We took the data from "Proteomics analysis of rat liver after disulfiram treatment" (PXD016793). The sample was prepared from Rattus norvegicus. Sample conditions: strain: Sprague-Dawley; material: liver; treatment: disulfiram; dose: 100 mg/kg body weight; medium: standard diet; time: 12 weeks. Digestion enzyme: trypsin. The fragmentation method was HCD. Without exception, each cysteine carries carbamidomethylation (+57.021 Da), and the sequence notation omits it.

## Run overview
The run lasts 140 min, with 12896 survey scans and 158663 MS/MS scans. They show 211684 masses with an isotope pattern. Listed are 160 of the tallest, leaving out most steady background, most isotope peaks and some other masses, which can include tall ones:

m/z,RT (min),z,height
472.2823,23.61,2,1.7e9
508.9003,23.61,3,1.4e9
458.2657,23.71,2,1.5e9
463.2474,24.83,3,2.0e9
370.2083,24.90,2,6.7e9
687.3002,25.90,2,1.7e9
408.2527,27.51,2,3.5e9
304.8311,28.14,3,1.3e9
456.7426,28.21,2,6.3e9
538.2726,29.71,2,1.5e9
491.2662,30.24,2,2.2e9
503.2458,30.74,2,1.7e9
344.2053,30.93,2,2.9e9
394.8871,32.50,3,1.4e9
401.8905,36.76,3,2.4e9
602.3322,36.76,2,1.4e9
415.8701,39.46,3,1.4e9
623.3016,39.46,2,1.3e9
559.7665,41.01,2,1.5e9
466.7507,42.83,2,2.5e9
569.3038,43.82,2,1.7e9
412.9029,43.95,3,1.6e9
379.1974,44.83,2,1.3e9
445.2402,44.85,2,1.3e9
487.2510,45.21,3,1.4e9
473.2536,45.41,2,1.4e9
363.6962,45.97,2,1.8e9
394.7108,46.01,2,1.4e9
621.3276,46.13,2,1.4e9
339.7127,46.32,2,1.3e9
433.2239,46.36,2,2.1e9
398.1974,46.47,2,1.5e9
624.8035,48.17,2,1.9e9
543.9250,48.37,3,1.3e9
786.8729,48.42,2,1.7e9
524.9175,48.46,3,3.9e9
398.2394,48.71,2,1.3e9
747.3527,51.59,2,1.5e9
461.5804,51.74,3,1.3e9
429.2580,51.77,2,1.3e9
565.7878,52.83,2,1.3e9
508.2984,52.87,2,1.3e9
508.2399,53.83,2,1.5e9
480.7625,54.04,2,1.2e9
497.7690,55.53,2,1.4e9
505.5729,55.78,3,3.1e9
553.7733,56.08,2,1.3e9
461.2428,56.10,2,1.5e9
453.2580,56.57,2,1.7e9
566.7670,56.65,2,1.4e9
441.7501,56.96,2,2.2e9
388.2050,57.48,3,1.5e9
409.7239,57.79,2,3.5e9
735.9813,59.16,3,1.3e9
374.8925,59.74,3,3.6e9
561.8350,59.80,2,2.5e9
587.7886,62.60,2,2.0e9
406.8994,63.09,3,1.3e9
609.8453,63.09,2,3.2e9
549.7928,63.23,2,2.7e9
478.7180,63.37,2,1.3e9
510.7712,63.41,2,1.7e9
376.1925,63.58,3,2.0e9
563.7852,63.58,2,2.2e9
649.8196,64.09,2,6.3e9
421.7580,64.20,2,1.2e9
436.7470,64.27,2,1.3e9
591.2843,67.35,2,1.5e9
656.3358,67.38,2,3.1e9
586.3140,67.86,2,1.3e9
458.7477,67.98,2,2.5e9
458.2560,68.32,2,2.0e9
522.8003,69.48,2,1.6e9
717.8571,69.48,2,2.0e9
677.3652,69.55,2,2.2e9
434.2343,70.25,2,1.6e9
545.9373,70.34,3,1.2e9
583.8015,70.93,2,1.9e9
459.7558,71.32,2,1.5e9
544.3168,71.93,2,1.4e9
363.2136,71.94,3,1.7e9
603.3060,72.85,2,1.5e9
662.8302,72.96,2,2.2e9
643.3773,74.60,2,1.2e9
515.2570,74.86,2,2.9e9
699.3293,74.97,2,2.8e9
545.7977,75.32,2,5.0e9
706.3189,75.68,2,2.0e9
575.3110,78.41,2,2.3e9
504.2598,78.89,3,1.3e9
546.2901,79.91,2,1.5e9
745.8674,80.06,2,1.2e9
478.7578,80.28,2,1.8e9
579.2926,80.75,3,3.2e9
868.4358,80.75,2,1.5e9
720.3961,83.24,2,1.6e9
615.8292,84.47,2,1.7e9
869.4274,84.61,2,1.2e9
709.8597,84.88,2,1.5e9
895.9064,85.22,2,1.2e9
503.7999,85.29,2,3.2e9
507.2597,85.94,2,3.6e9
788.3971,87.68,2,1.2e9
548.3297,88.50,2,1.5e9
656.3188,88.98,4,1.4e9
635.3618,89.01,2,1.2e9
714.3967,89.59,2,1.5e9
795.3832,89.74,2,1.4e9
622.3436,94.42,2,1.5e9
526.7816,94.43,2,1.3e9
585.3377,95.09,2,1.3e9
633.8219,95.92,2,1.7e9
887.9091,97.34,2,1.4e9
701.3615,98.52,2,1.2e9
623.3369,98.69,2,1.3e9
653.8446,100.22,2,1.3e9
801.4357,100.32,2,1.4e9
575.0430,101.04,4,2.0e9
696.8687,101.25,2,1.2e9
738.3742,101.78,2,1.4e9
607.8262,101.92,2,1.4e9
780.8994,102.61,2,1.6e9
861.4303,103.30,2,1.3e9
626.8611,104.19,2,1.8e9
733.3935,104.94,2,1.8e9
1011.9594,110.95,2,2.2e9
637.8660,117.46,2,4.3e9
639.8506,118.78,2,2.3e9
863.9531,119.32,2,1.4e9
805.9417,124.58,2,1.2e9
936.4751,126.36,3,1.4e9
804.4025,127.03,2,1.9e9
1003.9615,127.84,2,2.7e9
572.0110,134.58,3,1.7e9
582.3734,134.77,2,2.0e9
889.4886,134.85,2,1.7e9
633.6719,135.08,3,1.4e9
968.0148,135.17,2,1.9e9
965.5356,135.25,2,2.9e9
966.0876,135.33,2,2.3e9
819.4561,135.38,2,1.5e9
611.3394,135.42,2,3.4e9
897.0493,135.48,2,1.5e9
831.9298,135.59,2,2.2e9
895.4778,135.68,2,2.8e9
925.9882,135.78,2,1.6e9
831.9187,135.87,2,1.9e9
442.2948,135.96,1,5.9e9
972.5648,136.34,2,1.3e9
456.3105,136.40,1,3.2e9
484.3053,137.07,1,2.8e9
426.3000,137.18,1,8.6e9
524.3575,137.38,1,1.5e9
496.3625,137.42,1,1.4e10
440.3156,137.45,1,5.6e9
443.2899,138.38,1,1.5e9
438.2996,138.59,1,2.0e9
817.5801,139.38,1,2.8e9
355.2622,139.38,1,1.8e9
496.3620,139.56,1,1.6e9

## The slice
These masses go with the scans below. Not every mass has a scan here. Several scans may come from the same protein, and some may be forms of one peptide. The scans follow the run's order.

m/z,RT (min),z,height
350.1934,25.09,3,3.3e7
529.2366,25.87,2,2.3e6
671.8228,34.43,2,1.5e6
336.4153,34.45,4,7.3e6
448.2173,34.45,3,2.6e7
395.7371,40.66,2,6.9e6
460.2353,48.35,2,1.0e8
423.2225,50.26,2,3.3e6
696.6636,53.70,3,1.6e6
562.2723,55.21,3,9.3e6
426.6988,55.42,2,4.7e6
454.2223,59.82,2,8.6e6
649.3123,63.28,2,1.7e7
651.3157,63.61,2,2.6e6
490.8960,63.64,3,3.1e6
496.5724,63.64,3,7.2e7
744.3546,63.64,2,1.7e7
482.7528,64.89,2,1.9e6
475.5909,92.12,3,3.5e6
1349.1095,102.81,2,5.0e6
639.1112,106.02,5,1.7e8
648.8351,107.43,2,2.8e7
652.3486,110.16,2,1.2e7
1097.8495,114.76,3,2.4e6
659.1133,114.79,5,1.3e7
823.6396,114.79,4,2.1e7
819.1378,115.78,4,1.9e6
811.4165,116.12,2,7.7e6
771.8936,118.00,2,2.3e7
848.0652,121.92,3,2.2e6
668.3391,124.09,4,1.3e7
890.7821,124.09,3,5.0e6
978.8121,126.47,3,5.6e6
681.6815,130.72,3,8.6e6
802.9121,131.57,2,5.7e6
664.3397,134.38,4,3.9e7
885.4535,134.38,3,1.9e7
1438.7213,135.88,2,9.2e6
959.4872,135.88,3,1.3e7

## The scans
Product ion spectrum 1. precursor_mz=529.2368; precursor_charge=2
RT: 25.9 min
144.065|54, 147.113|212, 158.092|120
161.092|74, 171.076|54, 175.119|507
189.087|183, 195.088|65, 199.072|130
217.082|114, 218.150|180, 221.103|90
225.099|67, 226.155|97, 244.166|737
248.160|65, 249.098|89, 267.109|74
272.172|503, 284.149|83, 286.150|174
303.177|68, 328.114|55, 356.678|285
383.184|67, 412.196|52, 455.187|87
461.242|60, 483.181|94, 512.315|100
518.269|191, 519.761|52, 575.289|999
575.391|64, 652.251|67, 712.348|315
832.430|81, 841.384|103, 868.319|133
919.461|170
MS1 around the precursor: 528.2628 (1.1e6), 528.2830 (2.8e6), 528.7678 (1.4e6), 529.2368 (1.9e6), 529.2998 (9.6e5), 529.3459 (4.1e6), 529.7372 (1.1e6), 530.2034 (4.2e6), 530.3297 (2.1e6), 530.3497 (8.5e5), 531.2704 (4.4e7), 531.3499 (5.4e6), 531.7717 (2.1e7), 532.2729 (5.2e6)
Proposed peptide: DTEHGGSQAR
Probability: 98%
Fragment matches: 158.092 is y1-NH3 | 175.119 is y1 | 189.087 is a2 | 195.088 is int(HG) | 199.072 is b2-H2O | 217.082 is b2 | 249.098 is int(EH-H2O) | 267.109 is int(EH) | 328.114 is b3-H2O | 356.678 is y7++ | 412.196 is y8-H2O++ | 455.187 is a4 | 461.242 is y4 | 483.181 is b4 | 518.269 is y5 | 575.289 is y6 | 712.348 is y7 | 841.384 is y8

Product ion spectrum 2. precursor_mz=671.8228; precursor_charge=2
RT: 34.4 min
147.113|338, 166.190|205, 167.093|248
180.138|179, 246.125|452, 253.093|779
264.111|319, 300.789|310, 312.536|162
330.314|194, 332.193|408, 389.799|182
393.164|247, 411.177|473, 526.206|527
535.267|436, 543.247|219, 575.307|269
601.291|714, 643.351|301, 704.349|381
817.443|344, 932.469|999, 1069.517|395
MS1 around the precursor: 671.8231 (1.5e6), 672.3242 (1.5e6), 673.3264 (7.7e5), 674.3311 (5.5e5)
Proposed peptide: SWHDIEKDNAK
Probability: 99%
Fragment matches: 147.113 is y1 | 246.125 is a2 | 253.093 is int(HD) | 332.193 is y3 | 393.164 is b3-H2O | 411.177 is b3 | 526.206 is b4 | 535.267 is y9++ | 575.307 is y5 | 704.349 is y6 | 817.443 is y7 | 932.469 is y8 | 1069.517 is y9

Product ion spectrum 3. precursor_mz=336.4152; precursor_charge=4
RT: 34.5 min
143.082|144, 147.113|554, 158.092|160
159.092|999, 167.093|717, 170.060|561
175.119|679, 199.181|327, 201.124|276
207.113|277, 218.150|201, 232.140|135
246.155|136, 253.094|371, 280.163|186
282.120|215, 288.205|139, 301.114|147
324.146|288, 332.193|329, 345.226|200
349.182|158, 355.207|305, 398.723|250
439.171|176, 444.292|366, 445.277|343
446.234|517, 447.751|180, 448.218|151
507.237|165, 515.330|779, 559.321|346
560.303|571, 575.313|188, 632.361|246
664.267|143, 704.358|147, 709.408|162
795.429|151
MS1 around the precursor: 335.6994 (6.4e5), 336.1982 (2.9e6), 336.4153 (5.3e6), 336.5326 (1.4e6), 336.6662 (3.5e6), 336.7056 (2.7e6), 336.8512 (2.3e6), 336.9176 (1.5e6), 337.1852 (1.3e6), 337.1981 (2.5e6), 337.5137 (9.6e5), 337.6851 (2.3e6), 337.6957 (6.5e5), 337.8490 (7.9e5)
The same neutral mass as scan 2, in a different charge state and at about the same time. Recurring here: that scan's y1, y3, y5 and y6.
Proposed peptide: SWHDIEKDNAK
Probability: 99%
Fragment matches: 147.113 is y1 | 159.092 is imm W | 201.124 is y2-NH3 | 218.150 is y2 | 301.114 is int(DNA) | 332.193 is y3 | 439.171 is int(WHD) | 448.218 is precursor+++ | 575.313 is y5 | 704.358 is y6

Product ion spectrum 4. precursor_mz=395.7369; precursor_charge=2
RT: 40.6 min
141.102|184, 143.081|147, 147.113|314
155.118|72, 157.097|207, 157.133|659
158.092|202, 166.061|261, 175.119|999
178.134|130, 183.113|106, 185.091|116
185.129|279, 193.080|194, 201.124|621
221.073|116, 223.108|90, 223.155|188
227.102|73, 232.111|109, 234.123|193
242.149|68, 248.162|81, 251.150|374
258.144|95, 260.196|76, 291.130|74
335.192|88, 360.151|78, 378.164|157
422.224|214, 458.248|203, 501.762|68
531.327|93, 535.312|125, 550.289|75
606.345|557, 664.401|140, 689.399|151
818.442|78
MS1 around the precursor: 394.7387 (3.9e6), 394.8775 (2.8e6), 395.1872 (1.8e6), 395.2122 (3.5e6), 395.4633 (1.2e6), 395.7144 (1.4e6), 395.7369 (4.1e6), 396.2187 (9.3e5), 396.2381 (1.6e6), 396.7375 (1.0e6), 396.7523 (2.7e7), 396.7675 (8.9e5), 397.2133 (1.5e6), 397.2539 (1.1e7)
Proposed peptide: ALAISSTK
Probability: 99%
Fragment matches: 147.113 is y1 | 157.133 is a2 | 185.129 is b2 | 248.162 is y2 | 335.192 is y3 | 422.224 is y4 | 535.312 is y5 | 606.345 is y6

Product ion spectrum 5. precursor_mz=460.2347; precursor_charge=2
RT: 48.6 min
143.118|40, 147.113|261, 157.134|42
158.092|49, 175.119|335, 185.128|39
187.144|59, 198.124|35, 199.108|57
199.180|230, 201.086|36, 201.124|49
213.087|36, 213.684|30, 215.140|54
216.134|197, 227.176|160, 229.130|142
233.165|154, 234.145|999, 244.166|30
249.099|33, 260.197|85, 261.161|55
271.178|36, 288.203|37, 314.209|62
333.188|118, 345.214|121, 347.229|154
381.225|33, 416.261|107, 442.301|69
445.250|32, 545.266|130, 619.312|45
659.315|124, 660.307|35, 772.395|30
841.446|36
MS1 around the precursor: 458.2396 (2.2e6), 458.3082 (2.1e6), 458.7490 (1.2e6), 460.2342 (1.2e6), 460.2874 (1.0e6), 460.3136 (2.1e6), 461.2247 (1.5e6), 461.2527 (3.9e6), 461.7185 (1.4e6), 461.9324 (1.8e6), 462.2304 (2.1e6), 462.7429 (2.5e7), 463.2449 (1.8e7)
Proposed peptide: FLNPDGTR
Probability: 99%
Fragment matches: 158.092 is y1-NH3 | 175.119 is y1 | 233.165 is a2 | 261.161 is b2 | 333.188 is y3 | 545.266 is y5 | 659.315 is y6 | 772.395 is y7

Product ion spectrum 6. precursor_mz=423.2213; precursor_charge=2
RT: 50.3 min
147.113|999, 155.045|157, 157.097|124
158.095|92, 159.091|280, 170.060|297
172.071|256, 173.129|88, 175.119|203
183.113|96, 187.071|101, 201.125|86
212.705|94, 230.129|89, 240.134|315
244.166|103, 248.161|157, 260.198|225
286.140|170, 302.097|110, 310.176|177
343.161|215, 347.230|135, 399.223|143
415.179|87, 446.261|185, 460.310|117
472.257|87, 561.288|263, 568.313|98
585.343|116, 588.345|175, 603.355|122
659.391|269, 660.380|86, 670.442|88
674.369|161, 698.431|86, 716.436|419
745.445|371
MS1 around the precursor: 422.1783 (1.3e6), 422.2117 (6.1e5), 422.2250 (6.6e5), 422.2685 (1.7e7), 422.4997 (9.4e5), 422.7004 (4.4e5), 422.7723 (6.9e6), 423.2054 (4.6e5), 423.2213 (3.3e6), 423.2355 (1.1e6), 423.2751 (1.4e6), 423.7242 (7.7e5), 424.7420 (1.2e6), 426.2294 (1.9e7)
Proposed peptide: GNLDDALK
Probability: 99%
Fragment matches: 147.113 is y1 | 155.045 is b2-NH3 | 172.071 is b2 | 260.198 is y2 | 302.097 is int(DDA) | 343.161 is int(NLD) | 415.179 is int(LDDA) | 446.261 is y4 | 561.288 is y5 | 674.369 is y6

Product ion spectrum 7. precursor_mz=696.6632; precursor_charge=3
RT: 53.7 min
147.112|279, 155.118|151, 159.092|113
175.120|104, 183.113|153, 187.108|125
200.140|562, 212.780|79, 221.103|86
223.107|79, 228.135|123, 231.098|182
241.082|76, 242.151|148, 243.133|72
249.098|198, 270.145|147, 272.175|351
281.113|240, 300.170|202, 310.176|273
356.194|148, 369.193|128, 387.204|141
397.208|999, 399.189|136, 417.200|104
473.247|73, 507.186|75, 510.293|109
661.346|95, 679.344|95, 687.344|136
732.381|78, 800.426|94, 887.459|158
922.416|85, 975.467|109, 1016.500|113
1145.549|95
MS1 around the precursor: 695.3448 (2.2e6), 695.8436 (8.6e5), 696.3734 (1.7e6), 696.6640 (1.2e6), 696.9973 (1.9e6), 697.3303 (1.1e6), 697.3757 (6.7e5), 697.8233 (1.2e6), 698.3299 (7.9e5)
Proposed peptide: NLQLEEEEQNEAEQKEK
Probability: 90%
Fragment matches: 147.112 is y1 | 200.140 is a2 | 228.135 is b2 | 356.194 is b3 | 661.346 is y5 | 732.381 is y6 | 922.416 is y15-NH3++ | 975.467 is y8

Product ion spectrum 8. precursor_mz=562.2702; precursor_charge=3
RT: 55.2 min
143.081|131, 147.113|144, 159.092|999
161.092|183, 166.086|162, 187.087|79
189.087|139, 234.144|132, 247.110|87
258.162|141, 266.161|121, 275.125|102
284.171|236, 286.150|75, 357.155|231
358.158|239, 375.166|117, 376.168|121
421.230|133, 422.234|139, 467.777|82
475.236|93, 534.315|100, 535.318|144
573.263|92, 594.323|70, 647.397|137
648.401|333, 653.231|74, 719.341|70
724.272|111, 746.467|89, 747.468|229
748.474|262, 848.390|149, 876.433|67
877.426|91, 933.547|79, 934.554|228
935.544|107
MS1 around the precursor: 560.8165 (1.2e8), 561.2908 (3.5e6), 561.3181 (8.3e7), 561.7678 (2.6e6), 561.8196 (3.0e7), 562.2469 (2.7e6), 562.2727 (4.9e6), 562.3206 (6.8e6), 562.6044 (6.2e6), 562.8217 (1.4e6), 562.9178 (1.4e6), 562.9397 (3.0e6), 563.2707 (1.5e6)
Proposed peptide: GSDKGQFNEQNFVSK
Probability: 90%
Fragment matches: 147.113 is y1 | 234.144 is y2 | 573.263 is b6 | 594.323 is y5

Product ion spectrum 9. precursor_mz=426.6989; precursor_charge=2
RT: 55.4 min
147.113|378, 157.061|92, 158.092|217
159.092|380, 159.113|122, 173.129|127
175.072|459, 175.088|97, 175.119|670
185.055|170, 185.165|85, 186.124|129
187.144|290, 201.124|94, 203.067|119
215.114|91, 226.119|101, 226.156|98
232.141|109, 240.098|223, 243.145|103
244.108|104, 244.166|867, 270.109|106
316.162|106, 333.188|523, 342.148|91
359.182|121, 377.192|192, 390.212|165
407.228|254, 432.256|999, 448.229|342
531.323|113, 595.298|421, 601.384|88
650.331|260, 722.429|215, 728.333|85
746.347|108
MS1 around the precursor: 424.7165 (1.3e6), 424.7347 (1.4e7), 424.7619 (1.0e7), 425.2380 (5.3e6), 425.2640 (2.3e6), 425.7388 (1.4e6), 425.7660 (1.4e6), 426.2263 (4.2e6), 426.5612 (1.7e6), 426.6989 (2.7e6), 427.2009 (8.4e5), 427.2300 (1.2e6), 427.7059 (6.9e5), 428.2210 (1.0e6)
Proposed peptide: DSGWYPK
Probability: 95%
Fragment matches: 147.113 is y1 | 159.092 is imm W | 175.072 is a2 | 185.055 is b2-H2O | 203.067 is b2 | 226.156 is y2-H2O | 244.166 is y2 | 407.228 is y3 | 650.331 is y5

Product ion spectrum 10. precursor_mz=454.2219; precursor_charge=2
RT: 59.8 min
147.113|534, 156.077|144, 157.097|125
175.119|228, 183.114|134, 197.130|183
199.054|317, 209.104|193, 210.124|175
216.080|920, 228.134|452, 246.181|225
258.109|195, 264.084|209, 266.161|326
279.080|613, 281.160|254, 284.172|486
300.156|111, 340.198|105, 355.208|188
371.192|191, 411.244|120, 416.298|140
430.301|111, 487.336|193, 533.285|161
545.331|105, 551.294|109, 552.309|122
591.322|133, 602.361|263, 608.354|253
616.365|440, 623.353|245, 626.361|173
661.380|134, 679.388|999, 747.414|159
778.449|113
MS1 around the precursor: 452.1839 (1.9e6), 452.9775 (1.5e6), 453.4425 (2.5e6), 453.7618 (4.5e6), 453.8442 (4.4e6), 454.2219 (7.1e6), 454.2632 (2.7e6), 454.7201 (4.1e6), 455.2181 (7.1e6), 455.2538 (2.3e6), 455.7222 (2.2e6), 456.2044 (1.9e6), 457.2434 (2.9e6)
Proposed peptide: CMADALVK
Probability: 99%
Fragment matches: 147.113 is y1 | 246.181 is y2 | 264.084 is a2 | 430.301 is y4 | 545.331 is y5 | 616.365 is y6 | 747.414 is y7

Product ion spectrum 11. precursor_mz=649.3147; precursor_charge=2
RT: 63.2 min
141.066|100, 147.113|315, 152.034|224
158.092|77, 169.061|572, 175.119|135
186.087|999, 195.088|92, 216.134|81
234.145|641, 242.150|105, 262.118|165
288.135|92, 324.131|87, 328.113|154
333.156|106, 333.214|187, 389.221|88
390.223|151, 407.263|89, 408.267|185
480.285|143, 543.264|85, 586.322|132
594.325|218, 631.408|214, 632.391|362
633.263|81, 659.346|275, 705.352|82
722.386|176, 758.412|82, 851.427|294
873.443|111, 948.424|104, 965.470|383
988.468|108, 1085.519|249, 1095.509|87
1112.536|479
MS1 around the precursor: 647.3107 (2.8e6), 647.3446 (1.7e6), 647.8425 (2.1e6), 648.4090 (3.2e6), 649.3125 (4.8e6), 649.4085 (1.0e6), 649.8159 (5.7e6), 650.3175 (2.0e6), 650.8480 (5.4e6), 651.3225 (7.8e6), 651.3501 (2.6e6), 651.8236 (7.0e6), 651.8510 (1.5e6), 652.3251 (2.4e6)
Relative to scan 8, the neutral mass is about 387.17 Da lighter. The peaks in common include that scan's y1, y2 and y5. Moved by the same mass: that scan's b6 to 186.087 (b2 here).
Proposed peptide: GQFNEQNFVSK
Probability: 99%
Fragment matches: 147.113 is y1 | 158.092 is a2 | 169.061 is b2-NH3 | 186.087 is b2 | 216.134 is y2-H2O | 234.145 is y2 | 262.118 is int(FN) | 333.156 is b3 | 333.214 is y3 | 480.285 is y4 | 594.325 is y5 | 705.352 is y6-NH3 | 722.386 is y6 | 851.427 is y7 | 965.470 is y8 | 1095.509 is y9-NH3 | 1112.536 is y9
Likely interfering peptide: VNPDDVGGEALGR [z=2] - 175.119 is y1 | 659.346 is y7 | 758.412 is y8 | 873.443 is y9 | 988.468 is y10 | 1085.519 is y11

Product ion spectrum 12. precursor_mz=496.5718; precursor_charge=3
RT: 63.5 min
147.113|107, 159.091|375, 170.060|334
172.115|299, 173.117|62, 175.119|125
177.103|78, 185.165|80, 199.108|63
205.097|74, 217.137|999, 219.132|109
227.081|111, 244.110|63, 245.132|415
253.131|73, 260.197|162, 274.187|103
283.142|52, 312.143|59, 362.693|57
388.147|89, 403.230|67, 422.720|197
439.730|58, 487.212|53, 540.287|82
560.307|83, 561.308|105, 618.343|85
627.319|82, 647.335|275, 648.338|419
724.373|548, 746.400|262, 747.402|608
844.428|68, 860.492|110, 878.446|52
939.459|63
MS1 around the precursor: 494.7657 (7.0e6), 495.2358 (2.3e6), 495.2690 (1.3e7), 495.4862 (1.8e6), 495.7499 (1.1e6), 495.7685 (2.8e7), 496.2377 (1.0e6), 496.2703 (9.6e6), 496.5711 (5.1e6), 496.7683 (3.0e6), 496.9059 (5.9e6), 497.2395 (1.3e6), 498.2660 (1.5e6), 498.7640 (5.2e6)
Proposed peptide: WGFGTSQPSHEVR
Probability: 99%
Fragment matches: 159.091 is imm W | 175.119 is y1 | 244.110 is b2 | 274.187 is y2 | 362.693 is y6++ | 403.230 is y3 | 540.287 is y4 | 627.319 is y5 | 724.373 is y6 | 939.459 is y8
Likely interfering peptide: MLVSGAGDIK [z=2] - 147.113 is y1 | 245.132 is b2 | 260.197 is y2 | 560.307 is y6 | 647.335 is y7 | 746.400 is y8 | 844.428 is b9

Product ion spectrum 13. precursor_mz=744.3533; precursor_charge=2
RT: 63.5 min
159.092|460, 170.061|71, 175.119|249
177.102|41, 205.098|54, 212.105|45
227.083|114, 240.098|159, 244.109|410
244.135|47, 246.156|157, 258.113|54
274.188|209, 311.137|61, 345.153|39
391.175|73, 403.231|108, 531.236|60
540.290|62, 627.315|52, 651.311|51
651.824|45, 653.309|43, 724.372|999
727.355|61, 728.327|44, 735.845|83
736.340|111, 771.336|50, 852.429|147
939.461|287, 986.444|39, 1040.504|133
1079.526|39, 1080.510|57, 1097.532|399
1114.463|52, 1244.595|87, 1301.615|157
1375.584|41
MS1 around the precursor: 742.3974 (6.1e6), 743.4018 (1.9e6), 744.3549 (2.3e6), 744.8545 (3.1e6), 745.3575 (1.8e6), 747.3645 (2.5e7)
Same neutral mass as scan 12, in a different charge state and at about the same time. Shared peaks include that scan's b2, y1, y2, y3, y4, y5, y6 and y8.
Proposed peptide: WGFGTSQPSHEVR
Probability: 99%
Fragment matches: 159.092 is imm W | 175.119 is y1 | 177.102 is int(GF-CO) | 205.098 is int(GF) | 244.109 is b2 | 274.188 is y2 | 391.175 is b3 | 403.231 is y3 | 531.236 is b5-H2O | 540.290 is y4 | 627.315 is y5 | 651.311 is y12++ | 724.372 is y6 | 735.845 is precursor-NH3++ | 736.340 is precursor-NH3++ M+1 | 852.429 is y7 | 939.461 is y8 | 1040.504 is y9 | 1079.526 is y10-H2O | 1080.510 is y10-NH3 | 1097.532 is y10 | 1244.595 is y11 | 1301.615 is y12

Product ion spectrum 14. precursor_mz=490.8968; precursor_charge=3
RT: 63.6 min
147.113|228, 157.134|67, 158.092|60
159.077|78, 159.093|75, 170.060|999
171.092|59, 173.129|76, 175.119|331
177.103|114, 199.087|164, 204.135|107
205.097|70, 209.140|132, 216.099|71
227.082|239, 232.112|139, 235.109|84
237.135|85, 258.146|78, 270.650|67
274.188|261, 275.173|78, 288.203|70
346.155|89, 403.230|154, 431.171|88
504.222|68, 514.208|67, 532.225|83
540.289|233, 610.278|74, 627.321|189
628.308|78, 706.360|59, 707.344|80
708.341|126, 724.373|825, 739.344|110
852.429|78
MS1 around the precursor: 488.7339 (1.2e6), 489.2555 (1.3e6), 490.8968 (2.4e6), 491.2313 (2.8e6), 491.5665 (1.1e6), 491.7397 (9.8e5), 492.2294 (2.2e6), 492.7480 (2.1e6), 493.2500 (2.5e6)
Proposed peptide: no confident match

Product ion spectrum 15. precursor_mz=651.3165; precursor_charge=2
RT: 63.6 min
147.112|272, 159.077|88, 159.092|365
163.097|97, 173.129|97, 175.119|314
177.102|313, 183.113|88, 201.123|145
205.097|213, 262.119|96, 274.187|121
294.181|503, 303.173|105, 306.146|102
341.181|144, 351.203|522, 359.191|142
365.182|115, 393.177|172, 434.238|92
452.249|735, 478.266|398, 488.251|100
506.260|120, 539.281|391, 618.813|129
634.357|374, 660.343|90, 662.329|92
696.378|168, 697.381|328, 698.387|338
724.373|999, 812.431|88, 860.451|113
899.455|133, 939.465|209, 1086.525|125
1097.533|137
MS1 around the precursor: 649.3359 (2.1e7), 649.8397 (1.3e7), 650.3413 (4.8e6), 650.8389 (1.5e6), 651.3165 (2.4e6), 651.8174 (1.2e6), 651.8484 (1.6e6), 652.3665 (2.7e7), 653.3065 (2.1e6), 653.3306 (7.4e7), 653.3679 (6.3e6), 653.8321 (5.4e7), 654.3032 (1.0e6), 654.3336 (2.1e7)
Against scan 13, the neutral mass is about 186.07 Da lighter. The two peak together, so the shorter may have broken off the longer in the ion source. Recurring here: that scan's y1, y2, y6, y8 and y10. Moved by the same mass: scan 13's b3 to 205.097 (b2 here).
Proposed peptide: GFGTSQPSHEVR
Probability: 99%
Fragment matches: 175.119 is y1 | 177.102 is a2 | 205.097 is b2 | 262.119 is b3 | 274.187 is y2 | 306.146 is int(FGT) | 393.177 is int(FGTS) | 724.373 is y6 | 939.465 is y8 | 1097.533 is y10

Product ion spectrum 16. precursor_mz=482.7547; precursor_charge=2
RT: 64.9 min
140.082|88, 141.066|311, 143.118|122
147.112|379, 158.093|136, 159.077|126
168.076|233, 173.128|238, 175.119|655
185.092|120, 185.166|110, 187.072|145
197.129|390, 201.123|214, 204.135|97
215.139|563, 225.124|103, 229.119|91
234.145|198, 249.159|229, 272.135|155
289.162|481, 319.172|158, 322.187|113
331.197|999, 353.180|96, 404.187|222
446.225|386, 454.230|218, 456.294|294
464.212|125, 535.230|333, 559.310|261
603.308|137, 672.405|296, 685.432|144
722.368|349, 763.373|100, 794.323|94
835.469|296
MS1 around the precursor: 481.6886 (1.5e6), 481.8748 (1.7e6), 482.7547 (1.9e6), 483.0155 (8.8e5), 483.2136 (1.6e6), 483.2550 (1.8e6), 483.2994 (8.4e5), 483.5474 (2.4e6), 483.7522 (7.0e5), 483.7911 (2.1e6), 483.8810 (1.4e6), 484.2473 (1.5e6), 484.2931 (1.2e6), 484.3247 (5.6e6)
Proposed peptide: ELYIDPSK
Probability: 99%
Fragment matches: 147.112 is y1 | 215.139 is a2 | 225.124 is b2-H2O | 234.145 is y2 | 331.197 is y3 | 353.180 is y6-NH3++ | 446.225 is y4 | 559.310 is y5 | 722.368 is y6

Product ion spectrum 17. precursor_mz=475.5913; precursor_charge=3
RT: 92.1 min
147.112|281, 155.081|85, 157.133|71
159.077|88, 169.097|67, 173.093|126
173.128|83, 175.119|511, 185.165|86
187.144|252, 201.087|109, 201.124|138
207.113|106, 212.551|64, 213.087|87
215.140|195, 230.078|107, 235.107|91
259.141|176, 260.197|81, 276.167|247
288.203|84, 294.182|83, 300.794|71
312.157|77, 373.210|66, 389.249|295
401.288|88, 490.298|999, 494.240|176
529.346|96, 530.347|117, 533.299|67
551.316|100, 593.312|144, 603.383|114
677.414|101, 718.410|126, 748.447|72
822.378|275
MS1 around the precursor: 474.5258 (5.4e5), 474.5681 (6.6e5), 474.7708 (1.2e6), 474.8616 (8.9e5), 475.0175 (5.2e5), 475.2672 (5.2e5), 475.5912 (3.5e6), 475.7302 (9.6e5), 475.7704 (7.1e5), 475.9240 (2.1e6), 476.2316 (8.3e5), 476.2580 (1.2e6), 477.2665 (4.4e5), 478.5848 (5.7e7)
Proposed peptide: KMSFVNDLTITR
Probability: 99%
Fragment matches: 175.119 is y1 | 187.144 is int(LT-CO) | 207.113 is int(SF-CO) | 215.140 is int(LT) | 230.078 is int(ND) | 235.107 is int(SF) | 259.141 is y2-NH3 | 276.167 is y2 | 389.249 is y3 | 490.298 is y4 | 494.240 is b4 | 593.312 is b5 | 603.383 is y5 | 718.410 is y6 | 822.378 is b7

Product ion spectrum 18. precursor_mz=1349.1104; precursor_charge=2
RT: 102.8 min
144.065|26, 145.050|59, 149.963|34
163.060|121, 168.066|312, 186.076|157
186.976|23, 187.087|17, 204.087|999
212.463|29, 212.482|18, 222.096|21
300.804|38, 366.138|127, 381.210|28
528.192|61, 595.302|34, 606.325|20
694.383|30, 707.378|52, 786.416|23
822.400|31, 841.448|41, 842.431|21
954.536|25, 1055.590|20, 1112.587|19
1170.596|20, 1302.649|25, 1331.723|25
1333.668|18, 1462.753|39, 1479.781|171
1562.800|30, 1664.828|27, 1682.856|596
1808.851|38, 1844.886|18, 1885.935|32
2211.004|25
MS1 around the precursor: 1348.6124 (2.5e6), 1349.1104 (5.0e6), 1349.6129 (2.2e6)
Proposed peptide: VGPN[Glycan:HexNAc2Hex5]GTLFVVDAYK isolated at M+1
Probability: 90%
Fragment matches: 144.065 is HexNAc fragment | 168.066 is HexNAc-2H2O | 186.076 is HexNAc-H2O | 204.087 is HexNAc | 366.138 is HexHexNAc | 381.210 is y3 | 528.192 is Hex2HexNAc | 595.302 is y5 | 694.383 is y6 | 786.416 is b8 | 841.448 is y7 | 954.536 is y8 | 1055.590 is y9 | 1112.587 is y10 | 1170.596 is b12 | 1333.668 is b13 | 1479.781 is Y0 | 1682.856 is Y1 | 1885.935 is Y2

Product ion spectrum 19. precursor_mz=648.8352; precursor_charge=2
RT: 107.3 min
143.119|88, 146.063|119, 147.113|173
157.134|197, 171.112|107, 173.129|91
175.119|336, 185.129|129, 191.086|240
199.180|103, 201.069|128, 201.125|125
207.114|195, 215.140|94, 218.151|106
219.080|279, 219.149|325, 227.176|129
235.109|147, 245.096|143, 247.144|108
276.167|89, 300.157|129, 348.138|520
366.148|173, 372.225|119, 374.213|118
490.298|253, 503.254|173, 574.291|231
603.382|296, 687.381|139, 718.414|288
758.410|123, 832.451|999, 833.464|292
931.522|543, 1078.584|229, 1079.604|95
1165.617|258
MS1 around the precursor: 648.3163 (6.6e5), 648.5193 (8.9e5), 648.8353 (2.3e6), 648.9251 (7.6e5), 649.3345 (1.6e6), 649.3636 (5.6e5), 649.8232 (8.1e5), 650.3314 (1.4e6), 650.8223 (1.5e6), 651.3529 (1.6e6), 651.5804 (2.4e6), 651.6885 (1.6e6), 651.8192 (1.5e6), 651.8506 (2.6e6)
Compared with scan 17, this peptide measures about 128.10 Da lighter. The peaks in common include that scan's y1, y2, y4, y5 and y6. Shifted by that mass: that scan's b4 to 366.148 (b3 here).
Proposed peptide: MSFVNDLTITR
Probability: 99%
Fragment matches: 175.119 is y1 | 191.086 is a2 | 201.069 is b2-H2O | 207.114 is int(SF-CO) | 215.140 is int(LT) | 219.080 is b2 | 219.149 is int(FV-CO) | 235.109 is int(SF) | 247.144 is int(FV) | 276.167 is y2 | 348.138 is b3-H2O | 366.148 is b3 | 372.225 is y3-NH3 | 490.298 is y4 | 603.382 is y5 | 718.414 is y6 | 832.451 is y7 | 931.522 is y8 | 1078.584 is y9 | 1165.617 is y10

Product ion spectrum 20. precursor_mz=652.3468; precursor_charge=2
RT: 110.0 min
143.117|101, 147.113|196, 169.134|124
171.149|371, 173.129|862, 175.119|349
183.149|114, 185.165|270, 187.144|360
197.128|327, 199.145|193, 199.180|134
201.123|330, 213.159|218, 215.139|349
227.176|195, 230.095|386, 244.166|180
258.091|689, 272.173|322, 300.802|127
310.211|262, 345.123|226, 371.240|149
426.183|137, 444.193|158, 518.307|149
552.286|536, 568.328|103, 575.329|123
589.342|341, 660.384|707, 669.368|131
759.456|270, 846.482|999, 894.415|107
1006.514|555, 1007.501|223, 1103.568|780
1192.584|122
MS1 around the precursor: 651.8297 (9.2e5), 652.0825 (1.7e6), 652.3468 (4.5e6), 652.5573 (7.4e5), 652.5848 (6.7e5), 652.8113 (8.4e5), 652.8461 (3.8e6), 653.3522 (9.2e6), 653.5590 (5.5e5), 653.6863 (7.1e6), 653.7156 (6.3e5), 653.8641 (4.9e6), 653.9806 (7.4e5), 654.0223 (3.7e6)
Proposed peptide: SIPCSVAAFVPR
Probability: 99%
Fragment matches: 169.134 is int(VP-CO) | 173.129 is a2 | 175.119 is y1 | 197.128 is int(VP) | 201.123 is b2 | 230.095 is int(PC-CO) | 258.091 is int(PC) | 272.173 is y2 | 345.123 is int(PCS) | 371.240 is y3 | 444.193 is int(PCSV) | 518.307 is y4 | 552.286 is y10++ | 589.342 is y5 | 660.384 is y6 | 759.456 is y7 | 846.482 is y8 | 1006.514 is y9 | 1103.568 is y10

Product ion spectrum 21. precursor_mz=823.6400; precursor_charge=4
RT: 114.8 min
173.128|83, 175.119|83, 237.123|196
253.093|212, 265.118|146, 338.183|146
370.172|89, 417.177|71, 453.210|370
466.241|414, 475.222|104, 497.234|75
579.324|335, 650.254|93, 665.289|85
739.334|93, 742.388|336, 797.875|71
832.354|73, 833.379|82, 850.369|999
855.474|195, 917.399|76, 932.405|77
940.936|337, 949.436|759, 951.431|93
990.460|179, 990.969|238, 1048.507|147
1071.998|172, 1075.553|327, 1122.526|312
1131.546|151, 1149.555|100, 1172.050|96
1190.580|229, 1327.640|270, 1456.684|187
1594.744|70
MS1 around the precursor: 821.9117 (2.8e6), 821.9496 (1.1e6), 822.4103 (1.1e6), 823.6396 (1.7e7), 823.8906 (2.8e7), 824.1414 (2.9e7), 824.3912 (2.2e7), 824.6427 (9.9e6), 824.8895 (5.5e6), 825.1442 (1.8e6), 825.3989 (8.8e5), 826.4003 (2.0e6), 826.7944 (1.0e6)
Proposed peptide: SLHDPDGQVVTYVSEAHEHDGYLYLGSFR
Probability: 99%
Fragment matches: 173.128 is a2 | 175.119 is y1 | 237.123 is int(TY-CO) | 253.093 is int(HD) | 265.118 is int(TY) | 338.183 is b3 | 417.177 is b8-NH3++ | 453.210 is b4 | 466.241 is y4 | 475.222 is b9++ | 497.234 is int(PDGQV) | 579.324 is y5 | 665.289 is b6 | 742.388 is y6 | 832.354 is b8-H2O | 850.369 is b8 | 855.474 is y7 | 932.405 is b9-NH3 | 940.936 is y16++ | 949.436 is b9 | 990.460 is y17++ | 990.969 is y17++ M+1 | 1048.507 is b10 | 1071.998 is y18++ | 1075.553 is y9 | 1122.526 is y19++ | 1131.546 is b11-H2O | 1149.555 is b11 | 1172.050 is y20++ | 1190.580 is y10 | 1327.640 is y11 | 1456.684 is y12

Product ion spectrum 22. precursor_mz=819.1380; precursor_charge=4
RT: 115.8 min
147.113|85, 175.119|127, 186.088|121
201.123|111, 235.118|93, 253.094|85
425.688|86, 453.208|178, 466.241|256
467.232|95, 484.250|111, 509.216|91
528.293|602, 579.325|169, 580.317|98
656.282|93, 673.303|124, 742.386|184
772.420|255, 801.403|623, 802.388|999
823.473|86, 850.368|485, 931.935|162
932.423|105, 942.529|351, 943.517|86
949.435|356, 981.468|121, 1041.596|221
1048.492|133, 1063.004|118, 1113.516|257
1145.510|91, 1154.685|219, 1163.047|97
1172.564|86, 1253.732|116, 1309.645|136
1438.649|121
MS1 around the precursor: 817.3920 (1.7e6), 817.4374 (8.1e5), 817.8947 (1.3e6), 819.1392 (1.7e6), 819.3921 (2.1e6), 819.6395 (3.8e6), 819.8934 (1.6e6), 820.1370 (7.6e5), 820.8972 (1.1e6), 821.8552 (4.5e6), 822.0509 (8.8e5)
Compared with scan 21, this peptide measures about 18.01 Da lighter. Recurring here: that scan's b4, b8, b9, b10, y1, y4, y5 and y6. Moved by the same mass, divided by the ion's charge: that scan's y10 to 1172.564, y11 to 1309.645, y16++ to 931.935, y17++ to 981.468, y18++ to 1063.004.
Proposed peptide: SLHDPDGQVVTYVSEAHEHD[Dehydrated]GYLYLGSFR
Probability: 80%
Fragment matches: 175.119 is y1 | 186.088 is int(GQ) | 201.123 is b2 | 253.094 is int(HD) | 425.688 is b8++ | 453.208 is b4 | 466.241 is y4 | 579.325 is y5 | 742.386 is y6 | 850.368 is b8 | 931.935 is y16++ | 932.423 is b9-NH3 | 949.435 is b9 | 981.468 is y17++ | 1048.492 is b10 | 1063.004 is y18++ | 1113.516 is y19++ | 1163.047 is y20++ | 1172.564 is y10 | 1309.645 is y11

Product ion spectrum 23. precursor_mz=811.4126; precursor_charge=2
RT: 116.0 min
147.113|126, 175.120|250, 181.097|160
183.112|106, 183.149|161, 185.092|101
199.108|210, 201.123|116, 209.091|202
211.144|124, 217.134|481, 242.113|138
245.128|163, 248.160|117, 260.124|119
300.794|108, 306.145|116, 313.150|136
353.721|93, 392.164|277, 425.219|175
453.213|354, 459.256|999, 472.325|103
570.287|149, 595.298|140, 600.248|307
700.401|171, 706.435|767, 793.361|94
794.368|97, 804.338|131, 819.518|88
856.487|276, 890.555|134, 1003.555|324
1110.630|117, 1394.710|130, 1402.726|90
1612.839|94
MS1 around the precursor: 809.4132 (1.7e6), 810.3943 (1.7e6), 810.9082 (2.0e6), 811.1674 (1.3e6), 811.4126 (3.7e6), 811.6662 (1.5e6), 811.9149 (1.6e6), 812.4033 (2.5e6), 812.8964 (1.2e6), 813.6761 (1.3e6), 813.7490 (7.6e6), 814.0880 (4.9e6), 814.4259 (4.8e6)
Proposed peptide: EPPFM[Oxidation]FGVLQPNTK isolated at M+1
Probability: 99%
Fragment matches: 147.113 is y1 | 199.108 is a2 | 209.091 is b2-H2O | 217.134 is int(PF-CO) | 245.128 is int(PF) | 248.160 is y2 | 306.145 is b3-H2O | 313.150 is int(PNT) | 392.164 is int(PFM[Oxidation]) | 453.213 is b4-H2O | 459.256 is y4 | 570.287 is y5-NH3 | 600.248 is b5-H2O | 700.401 is y6 | 804.338 is b7-H2O | 856.487 is y8 | 1003.555 is y9 | 1394.710 is y12

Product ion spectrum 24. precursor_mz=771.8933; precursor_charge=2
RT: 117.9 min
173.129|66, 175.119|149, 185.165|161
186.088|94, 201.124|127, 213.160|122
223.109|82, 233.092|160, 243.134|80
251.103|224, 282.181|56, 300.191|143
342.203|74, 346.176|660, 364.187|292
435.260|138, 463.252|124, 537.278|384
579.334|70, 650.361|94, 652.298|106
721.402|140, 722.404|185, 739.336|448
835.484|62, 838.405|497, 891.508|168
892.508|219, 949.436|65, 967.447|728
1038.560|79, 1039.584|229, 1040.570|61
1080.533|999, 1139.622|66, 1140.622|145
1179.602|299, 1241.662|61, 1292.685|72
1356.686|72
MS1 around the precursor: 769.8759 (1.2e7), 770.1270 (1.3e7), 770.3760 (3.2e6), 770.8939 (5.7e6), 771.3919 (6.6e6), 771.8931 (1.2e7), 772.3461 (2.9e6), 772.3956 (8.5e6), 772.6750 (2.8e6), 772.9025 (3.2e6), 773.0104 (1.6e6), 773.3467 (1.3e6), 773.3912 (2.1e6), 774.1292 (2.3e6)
Proposed peptide: YSLVLEVSDSGAFR
Probability: 99%
Fragment matches: 173.129 is int(SL-CO) | 175.119 is y1 | 185.165 is int(LV-CO) | 201.124 is int(SL) | 213.160 is int(LV) | 223.109 is a2 | 233.092 is b2-H2O | 243.134 is int(LE) | 251.103 is b2 | 282.181 is int(SLV-H2O) | 300.191 is int(SLV) | 342.203 is int(VLE) | 346.176 is b3-H2O | 364.187 is b3 | 435.260 is a4 | 463.252 is b4 | 537.278 is y5 | 739.336 is y7 | 838.405 is y8 | 949.436 is y9-H2O | 967.447 is y9 | 1080.533 is y10 | 1179.602 is y11 | 1292.685 is y12
Likely interfering peptide: ANDTTFGLAAGVFTR [z=2] - 186.088 is b2 | 650.361 is y6 | 721.402 is y7 | 891.508 is y9 | 1139.622 is y11

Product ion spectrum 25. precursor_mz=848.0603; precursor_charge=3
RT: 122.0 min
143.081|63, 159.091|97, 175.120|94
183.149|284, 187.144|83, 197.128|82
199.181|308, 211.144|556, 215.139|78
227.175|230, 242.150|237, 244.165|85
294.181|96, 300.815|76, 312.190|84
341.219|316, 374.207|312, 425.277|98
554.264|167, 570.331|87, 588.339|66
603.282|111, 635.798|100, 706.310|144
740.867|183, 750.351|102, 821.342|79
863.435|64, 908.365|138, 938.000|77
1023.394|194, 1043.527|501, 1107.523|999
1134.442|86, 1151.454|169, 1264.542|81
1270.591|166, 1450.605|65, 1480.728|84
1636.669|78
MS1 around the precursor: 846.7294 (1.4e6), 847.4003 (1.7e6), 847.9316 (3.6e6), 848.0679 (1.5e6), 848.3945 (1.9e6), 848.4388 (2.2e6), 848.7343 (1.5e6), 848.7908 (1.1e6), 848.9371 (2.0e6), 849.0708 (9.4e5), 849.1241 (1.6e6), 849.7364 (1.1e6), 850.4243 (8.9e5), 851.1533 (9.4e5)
Proposed peptide: ILLSNPHMWWLQDSDSENNSR
Probability: 90%
Fragment matches: 159.091 is imm W | 175.120 is y1 | 199.181 is a2 | 227.175 is b2 | 706.310 is y6 | 821.342 is y7 | 908.365 is y8 | 1023.394 is y9 | 1134.442 is y10-NH3 | 1151.454 is y10 | 1264.542 is y11 | 1450.605 is y12 | 1636.669 is y13

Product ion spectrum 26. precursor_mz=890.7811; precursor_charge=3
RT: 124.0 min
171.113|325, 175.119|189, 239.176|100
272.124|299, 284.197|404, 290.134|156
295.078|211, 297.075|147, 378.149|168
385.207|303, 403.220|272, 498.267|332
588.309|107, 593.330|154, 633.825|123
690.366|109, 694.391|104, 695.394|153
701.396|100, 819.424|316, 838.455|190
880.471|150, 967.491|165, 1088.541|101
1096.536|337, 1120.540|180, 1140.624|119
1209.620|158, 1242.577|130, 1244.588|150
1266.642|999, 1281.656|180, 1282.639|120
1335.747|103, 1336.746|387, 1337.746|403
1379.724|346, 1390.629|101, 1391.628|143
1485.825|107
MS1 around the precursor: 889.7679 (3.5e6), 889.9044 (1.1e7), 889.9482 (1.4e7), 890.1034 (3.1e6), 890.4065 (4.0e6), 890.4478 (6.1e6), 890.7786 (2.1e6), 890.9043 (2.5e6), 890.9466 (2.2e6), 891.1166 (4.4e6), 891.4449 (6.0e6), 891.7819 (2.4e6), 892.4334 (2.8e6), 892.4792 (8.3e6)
Proposed peptide: VALFPYLSVHM[Oxidation]DPDIHPEPTTFK
Probability: 90%
Fragment matches: 171.113 is b2 | 284.197 is b3 | 593.330 is y5 | 819.424 is y7 | 1088.541 is y19-CH4SO++ | 1120.540 is y19++ | 1281.656 is y11

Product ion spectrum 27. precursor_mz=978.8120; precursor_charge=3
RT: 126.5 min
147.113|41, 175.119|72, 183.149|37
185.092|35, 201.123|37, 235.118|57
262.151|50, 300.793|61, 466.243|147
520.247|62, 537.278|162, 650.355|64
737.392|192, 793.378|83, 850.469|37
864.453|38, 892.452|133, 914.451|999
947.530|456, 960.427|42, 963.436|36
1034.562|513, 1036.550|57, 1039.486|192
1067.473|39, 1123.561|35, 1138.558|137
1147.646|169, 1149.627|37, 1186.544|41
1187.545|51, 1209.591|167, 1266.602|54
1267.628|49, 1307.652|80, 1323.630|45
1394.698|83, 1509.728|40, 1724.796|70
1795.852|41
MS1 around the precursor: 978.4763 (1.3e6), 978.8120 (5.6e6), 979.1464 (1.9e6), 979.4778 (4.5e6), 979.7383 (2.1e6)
Proposed peptide: LIAHGDADVM[Oxidation]VAGGTDSCISPLSLAGFSR isolated at M+1
Probability: 99%
Fragment matches: 175.119 is y1 | 185.092 is int(SP) | 201.123 is int(IS) | 262.151 is y2 | 466.243 is y4 | 520.247 is b10++ | 537.278 is y5 | 650.355 is y6 | 737.392 is y7 | 793.378 is b8 | 850.469 is y8 | 864.453 is a9 | 892.452 is b9 | 947.530 is y9 | 1034.562 is y10 | 1039.486 is b10 | 1138.558 is b11 | 1147.646 is y11 | 1209.591 is b12 | 1266.602 is b13 | 1323.630 is b14 | 1394.698 is y13 | 1509.728 is y14 | 1724.796 is y17 | 1795.852 is y18

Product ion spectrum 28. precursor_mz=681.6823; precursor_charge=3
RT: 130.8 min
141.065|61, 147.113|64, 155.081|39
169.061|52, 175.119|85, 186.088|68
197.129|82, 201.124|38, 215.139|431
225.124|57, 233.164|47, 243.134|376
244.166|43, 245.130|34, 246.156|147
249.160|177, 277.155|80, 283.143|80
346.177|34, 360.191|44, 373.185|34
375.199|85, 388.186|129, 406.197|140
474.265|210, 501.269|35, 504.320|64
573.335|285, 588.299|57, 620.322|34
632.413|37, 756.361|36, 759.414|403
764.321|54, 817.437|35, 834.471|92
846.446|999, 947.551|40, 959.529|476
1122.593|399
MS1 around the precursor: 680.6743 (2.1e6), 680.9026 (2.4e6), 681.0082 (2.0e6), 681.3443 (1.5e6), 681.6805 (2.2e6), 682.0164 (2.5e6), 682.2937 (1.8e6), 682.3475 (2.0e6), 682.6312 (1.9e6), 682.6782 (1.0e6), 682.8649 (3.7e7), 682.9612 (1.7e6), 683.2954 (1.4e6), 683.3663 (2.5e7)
Proposed peptide: ANPGFSM[Oxidation]LDFLSDKPFIK
Probability: 90%
Fragment matches: 147.113 is y1 | 169.061 is b2-NH3 | 186.088 is b2 | 283.143 is b3 | 504.320 is y4 | 632.413 is y5 | 817.437 is y7-NH3 | 834.471 is y7 | 947.551 is y8

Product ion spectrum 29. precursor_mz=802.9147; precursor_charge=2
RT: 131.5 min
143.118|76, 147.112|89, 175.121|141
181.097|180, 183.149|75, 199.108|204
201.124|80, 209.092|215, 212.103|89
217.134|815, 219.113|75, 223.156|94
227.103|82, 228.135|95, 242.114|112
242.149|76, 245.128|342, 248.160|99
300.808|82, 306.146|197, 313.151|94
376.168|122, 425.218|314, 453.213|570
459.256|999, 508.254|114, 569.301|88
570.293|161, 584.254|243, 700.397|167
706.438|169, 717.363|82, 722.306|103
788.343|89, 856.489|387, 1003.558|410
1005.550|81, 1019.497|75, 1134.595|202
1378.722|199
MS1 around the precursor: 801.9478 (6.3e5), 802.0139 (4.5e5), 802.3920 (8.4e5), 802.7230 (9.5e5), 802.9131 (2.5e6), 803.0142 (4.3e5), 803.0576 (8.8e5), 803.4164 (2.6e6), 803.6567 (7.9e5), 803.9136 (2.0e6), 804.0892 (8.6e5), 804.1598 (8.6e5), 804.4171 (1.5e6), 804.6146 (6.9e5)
Proposed peptide: EPPFMFGVLQPNTK
Probability: 99%
Fragment matches: 147.112 is y1 | 199.108 is a2 | 209.092 is b2-H2O | 212.103 is int(PN) | 217.134 is int(PF-CO) | 227.103 is b2 | 242.149 is int(LQ) | 245.128 is int(PF) | 248.160 is y2 | 306.146 is b3-H2O | 313.151 is int(PNT) | 376.168 is int(PFM) | 453.213 is b4-H2O | 459.256 is y4 | 569.301 is y5-H2O | 570.293 is y5-NH3 | 584.254 is b5-H2O | 700.397 is y6 | 788.343 is b7-H2O | 856.489 is y8 | 1003.558 is y9 | 1134.595 is y10 | 1378.722 is y12

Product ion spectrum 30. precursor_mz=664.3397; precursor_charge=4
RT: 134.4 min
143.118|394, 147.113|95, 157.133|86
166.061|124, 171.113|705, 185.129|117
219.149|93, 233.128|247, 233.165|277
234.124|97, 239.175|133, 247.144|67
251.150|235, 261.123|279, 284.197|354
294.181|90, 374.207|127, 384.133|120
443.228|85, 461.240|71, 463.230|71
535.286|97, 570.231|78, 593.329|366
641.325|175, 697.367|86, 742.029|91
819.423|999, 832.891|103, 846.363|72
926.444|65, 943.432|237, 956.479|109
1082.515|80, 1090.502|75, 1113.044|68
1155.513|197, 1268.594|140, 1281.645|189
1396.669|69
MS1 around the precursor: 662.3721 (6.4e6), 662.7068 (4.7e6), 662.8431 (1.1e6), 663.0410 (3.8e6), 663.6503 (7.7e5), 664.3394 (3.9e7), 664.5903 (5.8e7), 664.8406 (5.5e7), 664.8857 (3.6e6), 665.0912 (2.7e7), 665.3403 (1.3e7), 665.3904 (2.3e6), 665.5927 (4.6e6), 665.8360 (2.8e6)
Relative to scan 26, this peptide measures about 15.99 Da lighter. Recurring here: that scan's b2, b3, y5, y7 and y11.
Proposed peptide: VALFPYLSVHMDPDIHPEPTTFK
Probability: 99%
Fragment matches: 143.118 is a2 | 147.113 is y1 | 157.133 is int(AL-CO) | 171.113 is b2 | 185.129 is int(AL) | 233.128 is int(PY-CO) | 251.150 is int(IH) | 261.123 is int(PY) | 284.197 is b3 | 294.181 is y2 | 374.207 is int(PYL) | 384.133 is int(HMD) | 461.240 is int(PYLS) | 463.230 is int(PDIH) | 535.286 is y9++ | 593.329 is y5 | 641.325 is y11++ | 697.367 is int(PYLSVH) | 742.029 is y19+++ | 819.423 is y7 | 832.891 is y14++ | 956.479 is y8 | 1281.645 is y11 | 1396.669 is y12

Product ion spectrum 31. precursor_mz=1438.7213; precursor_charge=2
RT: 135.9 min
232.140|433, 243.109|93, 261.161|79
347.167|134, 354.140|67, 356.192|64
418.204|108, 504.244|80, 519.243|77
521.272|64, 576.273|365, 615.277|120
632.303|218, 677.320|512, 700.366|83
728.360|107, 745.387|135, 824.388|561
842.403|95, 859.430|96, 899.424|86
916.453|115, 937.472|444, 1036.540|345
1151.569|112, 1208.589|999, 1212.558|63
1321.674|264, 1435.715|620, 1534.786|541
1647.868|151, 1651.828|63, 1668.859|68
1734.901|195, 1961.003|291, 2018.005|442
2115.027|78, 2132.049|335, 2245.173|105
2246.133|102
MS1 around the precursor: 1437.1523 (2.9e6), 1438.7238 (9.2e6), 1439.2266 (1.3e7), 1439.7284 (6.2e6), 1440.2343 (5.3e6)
Proposed peptide: LFENQLNGPESIVNIGDVLFTGTADGR
Probability: 99%
Fragment matches: 232.140 is y2 | 243.109 is int(NQ) | 261.161 is b2 | 347.167 is y3 | 356.192 is int(NQL) | 418.204 is y4 | 504.244 is b4 | 576.273 is y6 | 615.277 is b5-NH3 | 632.303 is b5 | 677.320 is y7 | 728.360 is b6-NH3 | 745.387 is b6 | 824.388 is y8 | 842.403 is b7-NH3 | 859.430 is b7 | 899.424 is b8-NH3 | 916.453 is b8 | 937.472 is y9 | 1036.540 is y10 | 1151.569 is y11 | 1208.589 is y12 | 1212.558 is b11-NH3 | 1321.674 is y13 | 1435.715 is y14 | 1534.786 is y15 | 1647.868 is y16 | 1651.828 is b15-NH3 | 1668.859 is b15 | 1734.901 is y17 | 1961.003 is y19 | 2018.005 is y20 | 2115.027 is y21-NH3 | 2132.049 is y21

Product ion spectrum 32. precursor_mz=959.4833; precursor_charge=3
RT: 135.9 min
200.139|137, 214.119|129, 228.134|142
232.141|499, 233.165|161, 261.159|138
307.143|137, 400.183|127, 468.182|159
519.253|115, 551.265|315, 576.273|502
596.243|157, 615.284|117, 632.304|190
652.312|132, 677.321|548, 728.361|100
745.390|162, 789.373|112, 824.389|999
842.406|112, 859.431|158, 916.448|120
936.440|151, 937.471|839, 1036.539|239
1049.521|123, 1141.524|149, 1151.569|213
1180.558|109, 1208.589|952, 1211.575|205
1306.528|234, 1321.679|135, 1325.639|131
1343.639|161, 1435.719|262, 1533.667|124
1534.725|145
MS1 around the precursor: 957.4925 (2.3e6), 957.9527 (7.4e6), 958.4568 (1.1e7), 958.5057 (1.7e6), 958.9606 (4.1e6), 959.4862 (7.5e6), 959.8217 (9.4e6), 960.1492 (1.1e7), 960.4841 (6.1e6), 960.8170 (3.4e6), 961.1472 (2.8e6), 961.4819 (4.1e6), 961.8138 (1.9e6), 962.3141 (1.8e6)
Same neutral mass as scan 31, in a different charge state and at about the same time. Recurring here: scan 31's y7, y8, y9, y10, y11, y12, y13 and y14.
Proposed peptide: LFENQLNGPESIVNIGDVLFTGTADGR
Probability: 99%
Fragment matches: 200.139 is int(LN-CO) | 214.119 is int(VN) | 228.134 is int(LN) | 232.141 is y2 | 233.165 is a2 | 261.159 is b2 | 400.183 is int(NIGD) | 519.253 is y5 | 576.273 is y6 | 632.304 is b5 | 677.321 is y7 | 728.361 is b6-NH3 | 745.390 is b6 | 824.389 is y8 | 842.406 is b7-NH3 | 859.431 is b7 | 916.448 is b8 | 937.471 is y9 | 1036.539 is y10 | 1151.569 is y11 | 1208.589 is y12 | 1211.575 is b11-H2O | 1321.679 is y13 | 1325.639 is b12-NH3 | 1435.719 is y14

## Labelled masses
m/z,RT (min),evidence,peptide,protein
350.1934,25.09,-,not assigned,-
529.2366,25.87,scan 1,DTEHGGSQAR,Sec23a
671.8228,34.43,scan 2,SWHDIEKDNAK,Sec23a
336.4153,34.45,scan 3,SWHDIEKDNAK,Sec23a
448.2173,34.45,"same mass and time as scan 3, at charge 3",SWHDIEKDNAK,Sec23a
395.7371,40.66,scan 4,ALAISSTK,Oxsm
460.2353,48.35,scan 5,FLNPDGTR,Cyp8b1
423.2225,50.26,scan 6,GNLDDALK,Nub1
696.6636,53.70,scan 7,NLQLEEEEQNEAEQKEK,Nub1
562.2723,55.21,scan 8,GSDKGQFNEQNFVSK,Oxsm
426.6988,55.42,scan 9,DSGWYPK,Oxsm
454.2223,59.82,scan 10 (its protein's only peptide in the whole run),CMADALVK,Micos10 (rests on one peptide)
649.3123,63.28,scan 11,GQFNEQNFVSK,Oxsm
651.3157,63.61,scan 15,GFGTSQPSHEVR,Cyp8b1
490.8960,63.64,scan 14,not assigned,-
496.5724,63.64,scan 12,WGFGTSQPSHEVR,Cyp8b1
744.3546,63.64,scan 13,WGFGTSQPSHEVR,Cyp8b1
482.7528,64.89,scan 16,ELYIDPSK,Nub1
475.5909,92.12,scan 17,KMSFVNDLTITR,Apmap
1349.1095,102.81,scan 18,VGPN[Glycan:HexNAc2Hex5]GTLFVVDAYK isolated at M+1,Apmap
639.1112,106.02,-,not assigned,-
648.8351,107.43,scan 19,MSFVNDLTITR,Apmap
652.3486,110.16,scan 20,SIPCSVAAFVPR,Oxsm
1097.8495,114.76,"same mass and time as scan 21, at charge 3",SLHDPDGQVVTYVSEAHEHDGYLYLGSFR,Apmap
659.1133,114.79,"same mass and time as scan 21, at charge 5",SLHDPDGQVVTYVSEAHEHDGYLYLGSFR,Apmap
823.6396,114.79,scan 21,SLHDPDGQVVTYVSEAHEHDGYLYLGSFR,Apmap
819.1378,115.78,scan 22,SLHDPDGQVVTYVSEAHEHD[Dehydrated]GYLYLGSFR (uncertain),"Apmap, if the peptide is right"
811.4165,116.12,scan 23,EPPFM[Oxidation]FGVLQPNTK isolated at M+1,Apmap
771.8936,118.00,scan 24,YSLVLEVSDSGAFR,Apmap
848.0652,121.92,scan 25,ILLSNPHMWWLQDSDSENNSR,Nub1
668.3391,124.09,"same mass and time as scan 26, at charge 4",VALFPYLSVHM[Oxidation]DPDIHPEPTTFK,Cyp8b1
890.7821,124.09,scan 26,VALFPYLSVHM[Oxidation]DPDIHPEPTTFK,Cyp8b1
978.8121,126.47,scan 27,LIAHGDADVM[Oxidation]VAGGTDSCISPLSLAGFSR isolated at M+1,Oxsm
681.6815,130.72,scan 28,ANPGFSM[Oxidation]LDFLSDKPFIK,Apmap
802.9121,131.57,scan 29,EPPFMFGVLQPNTK,Apmap
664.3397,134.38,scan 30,VALFPYLSVHMDPDIHPEPTTFK,Cyp8b1
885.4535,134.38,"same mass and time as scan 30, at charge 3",VALFPYLSVHMDPDIHPEPTTFK,Cyp8b1
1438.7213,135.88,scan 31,LFENQLNGPESIVNIGDVLFTGTADGR,Apmap
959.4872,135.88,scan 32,LFENQLNGPESIVNIGDVLFTGTADGR,Apmap

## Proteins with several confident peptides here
- Scans 1, 2 and 3: 2 peptides of Protein transport protein SEC23 (Sec23a, F7F6X6). These scans cover residues 312-322 and 707-716 of its 765 residues.
- Scans 4, 8, 9, 11, 20 and 27: 6 peptides of 3-oxoacyl-[acyl-carrier-protein] synthase, mitochondrial (Oxsm, G3V6R7). These scans cover residues 80-106, 129-135, 219-247 and 370-377 of its 456 residues.
- Scans 5, 12, 13, 15, 26 and 30: 4 peptides of Sterol 12alpha-hydroxylase P450 (Cyp8b1, Q9WVT5). These scans cover residues 380-402, 406-413 and 478-490 of its 499 residues.
- Scans 6, 7, 16 and 25: 4 peptides of Negative regulator of ubiquitin-like proteins 1 (Nub1, A0ABK0LZ87). These scans cover residues 176-192, 378-385 and 464-492 of its 621 residues.
- Scans 17, 18, 19, 21, 23, 24, 28, 29, 31 and 32: 8 peptides of Adipocyte plasma membrane-associated protein (Apmap, Q7TP48). These scans cover residues 34-47, 54-80, 117-130, 156-167, 285-302, 321-334 and 336-364 of its 376 residues. Scan 22 may belong here too.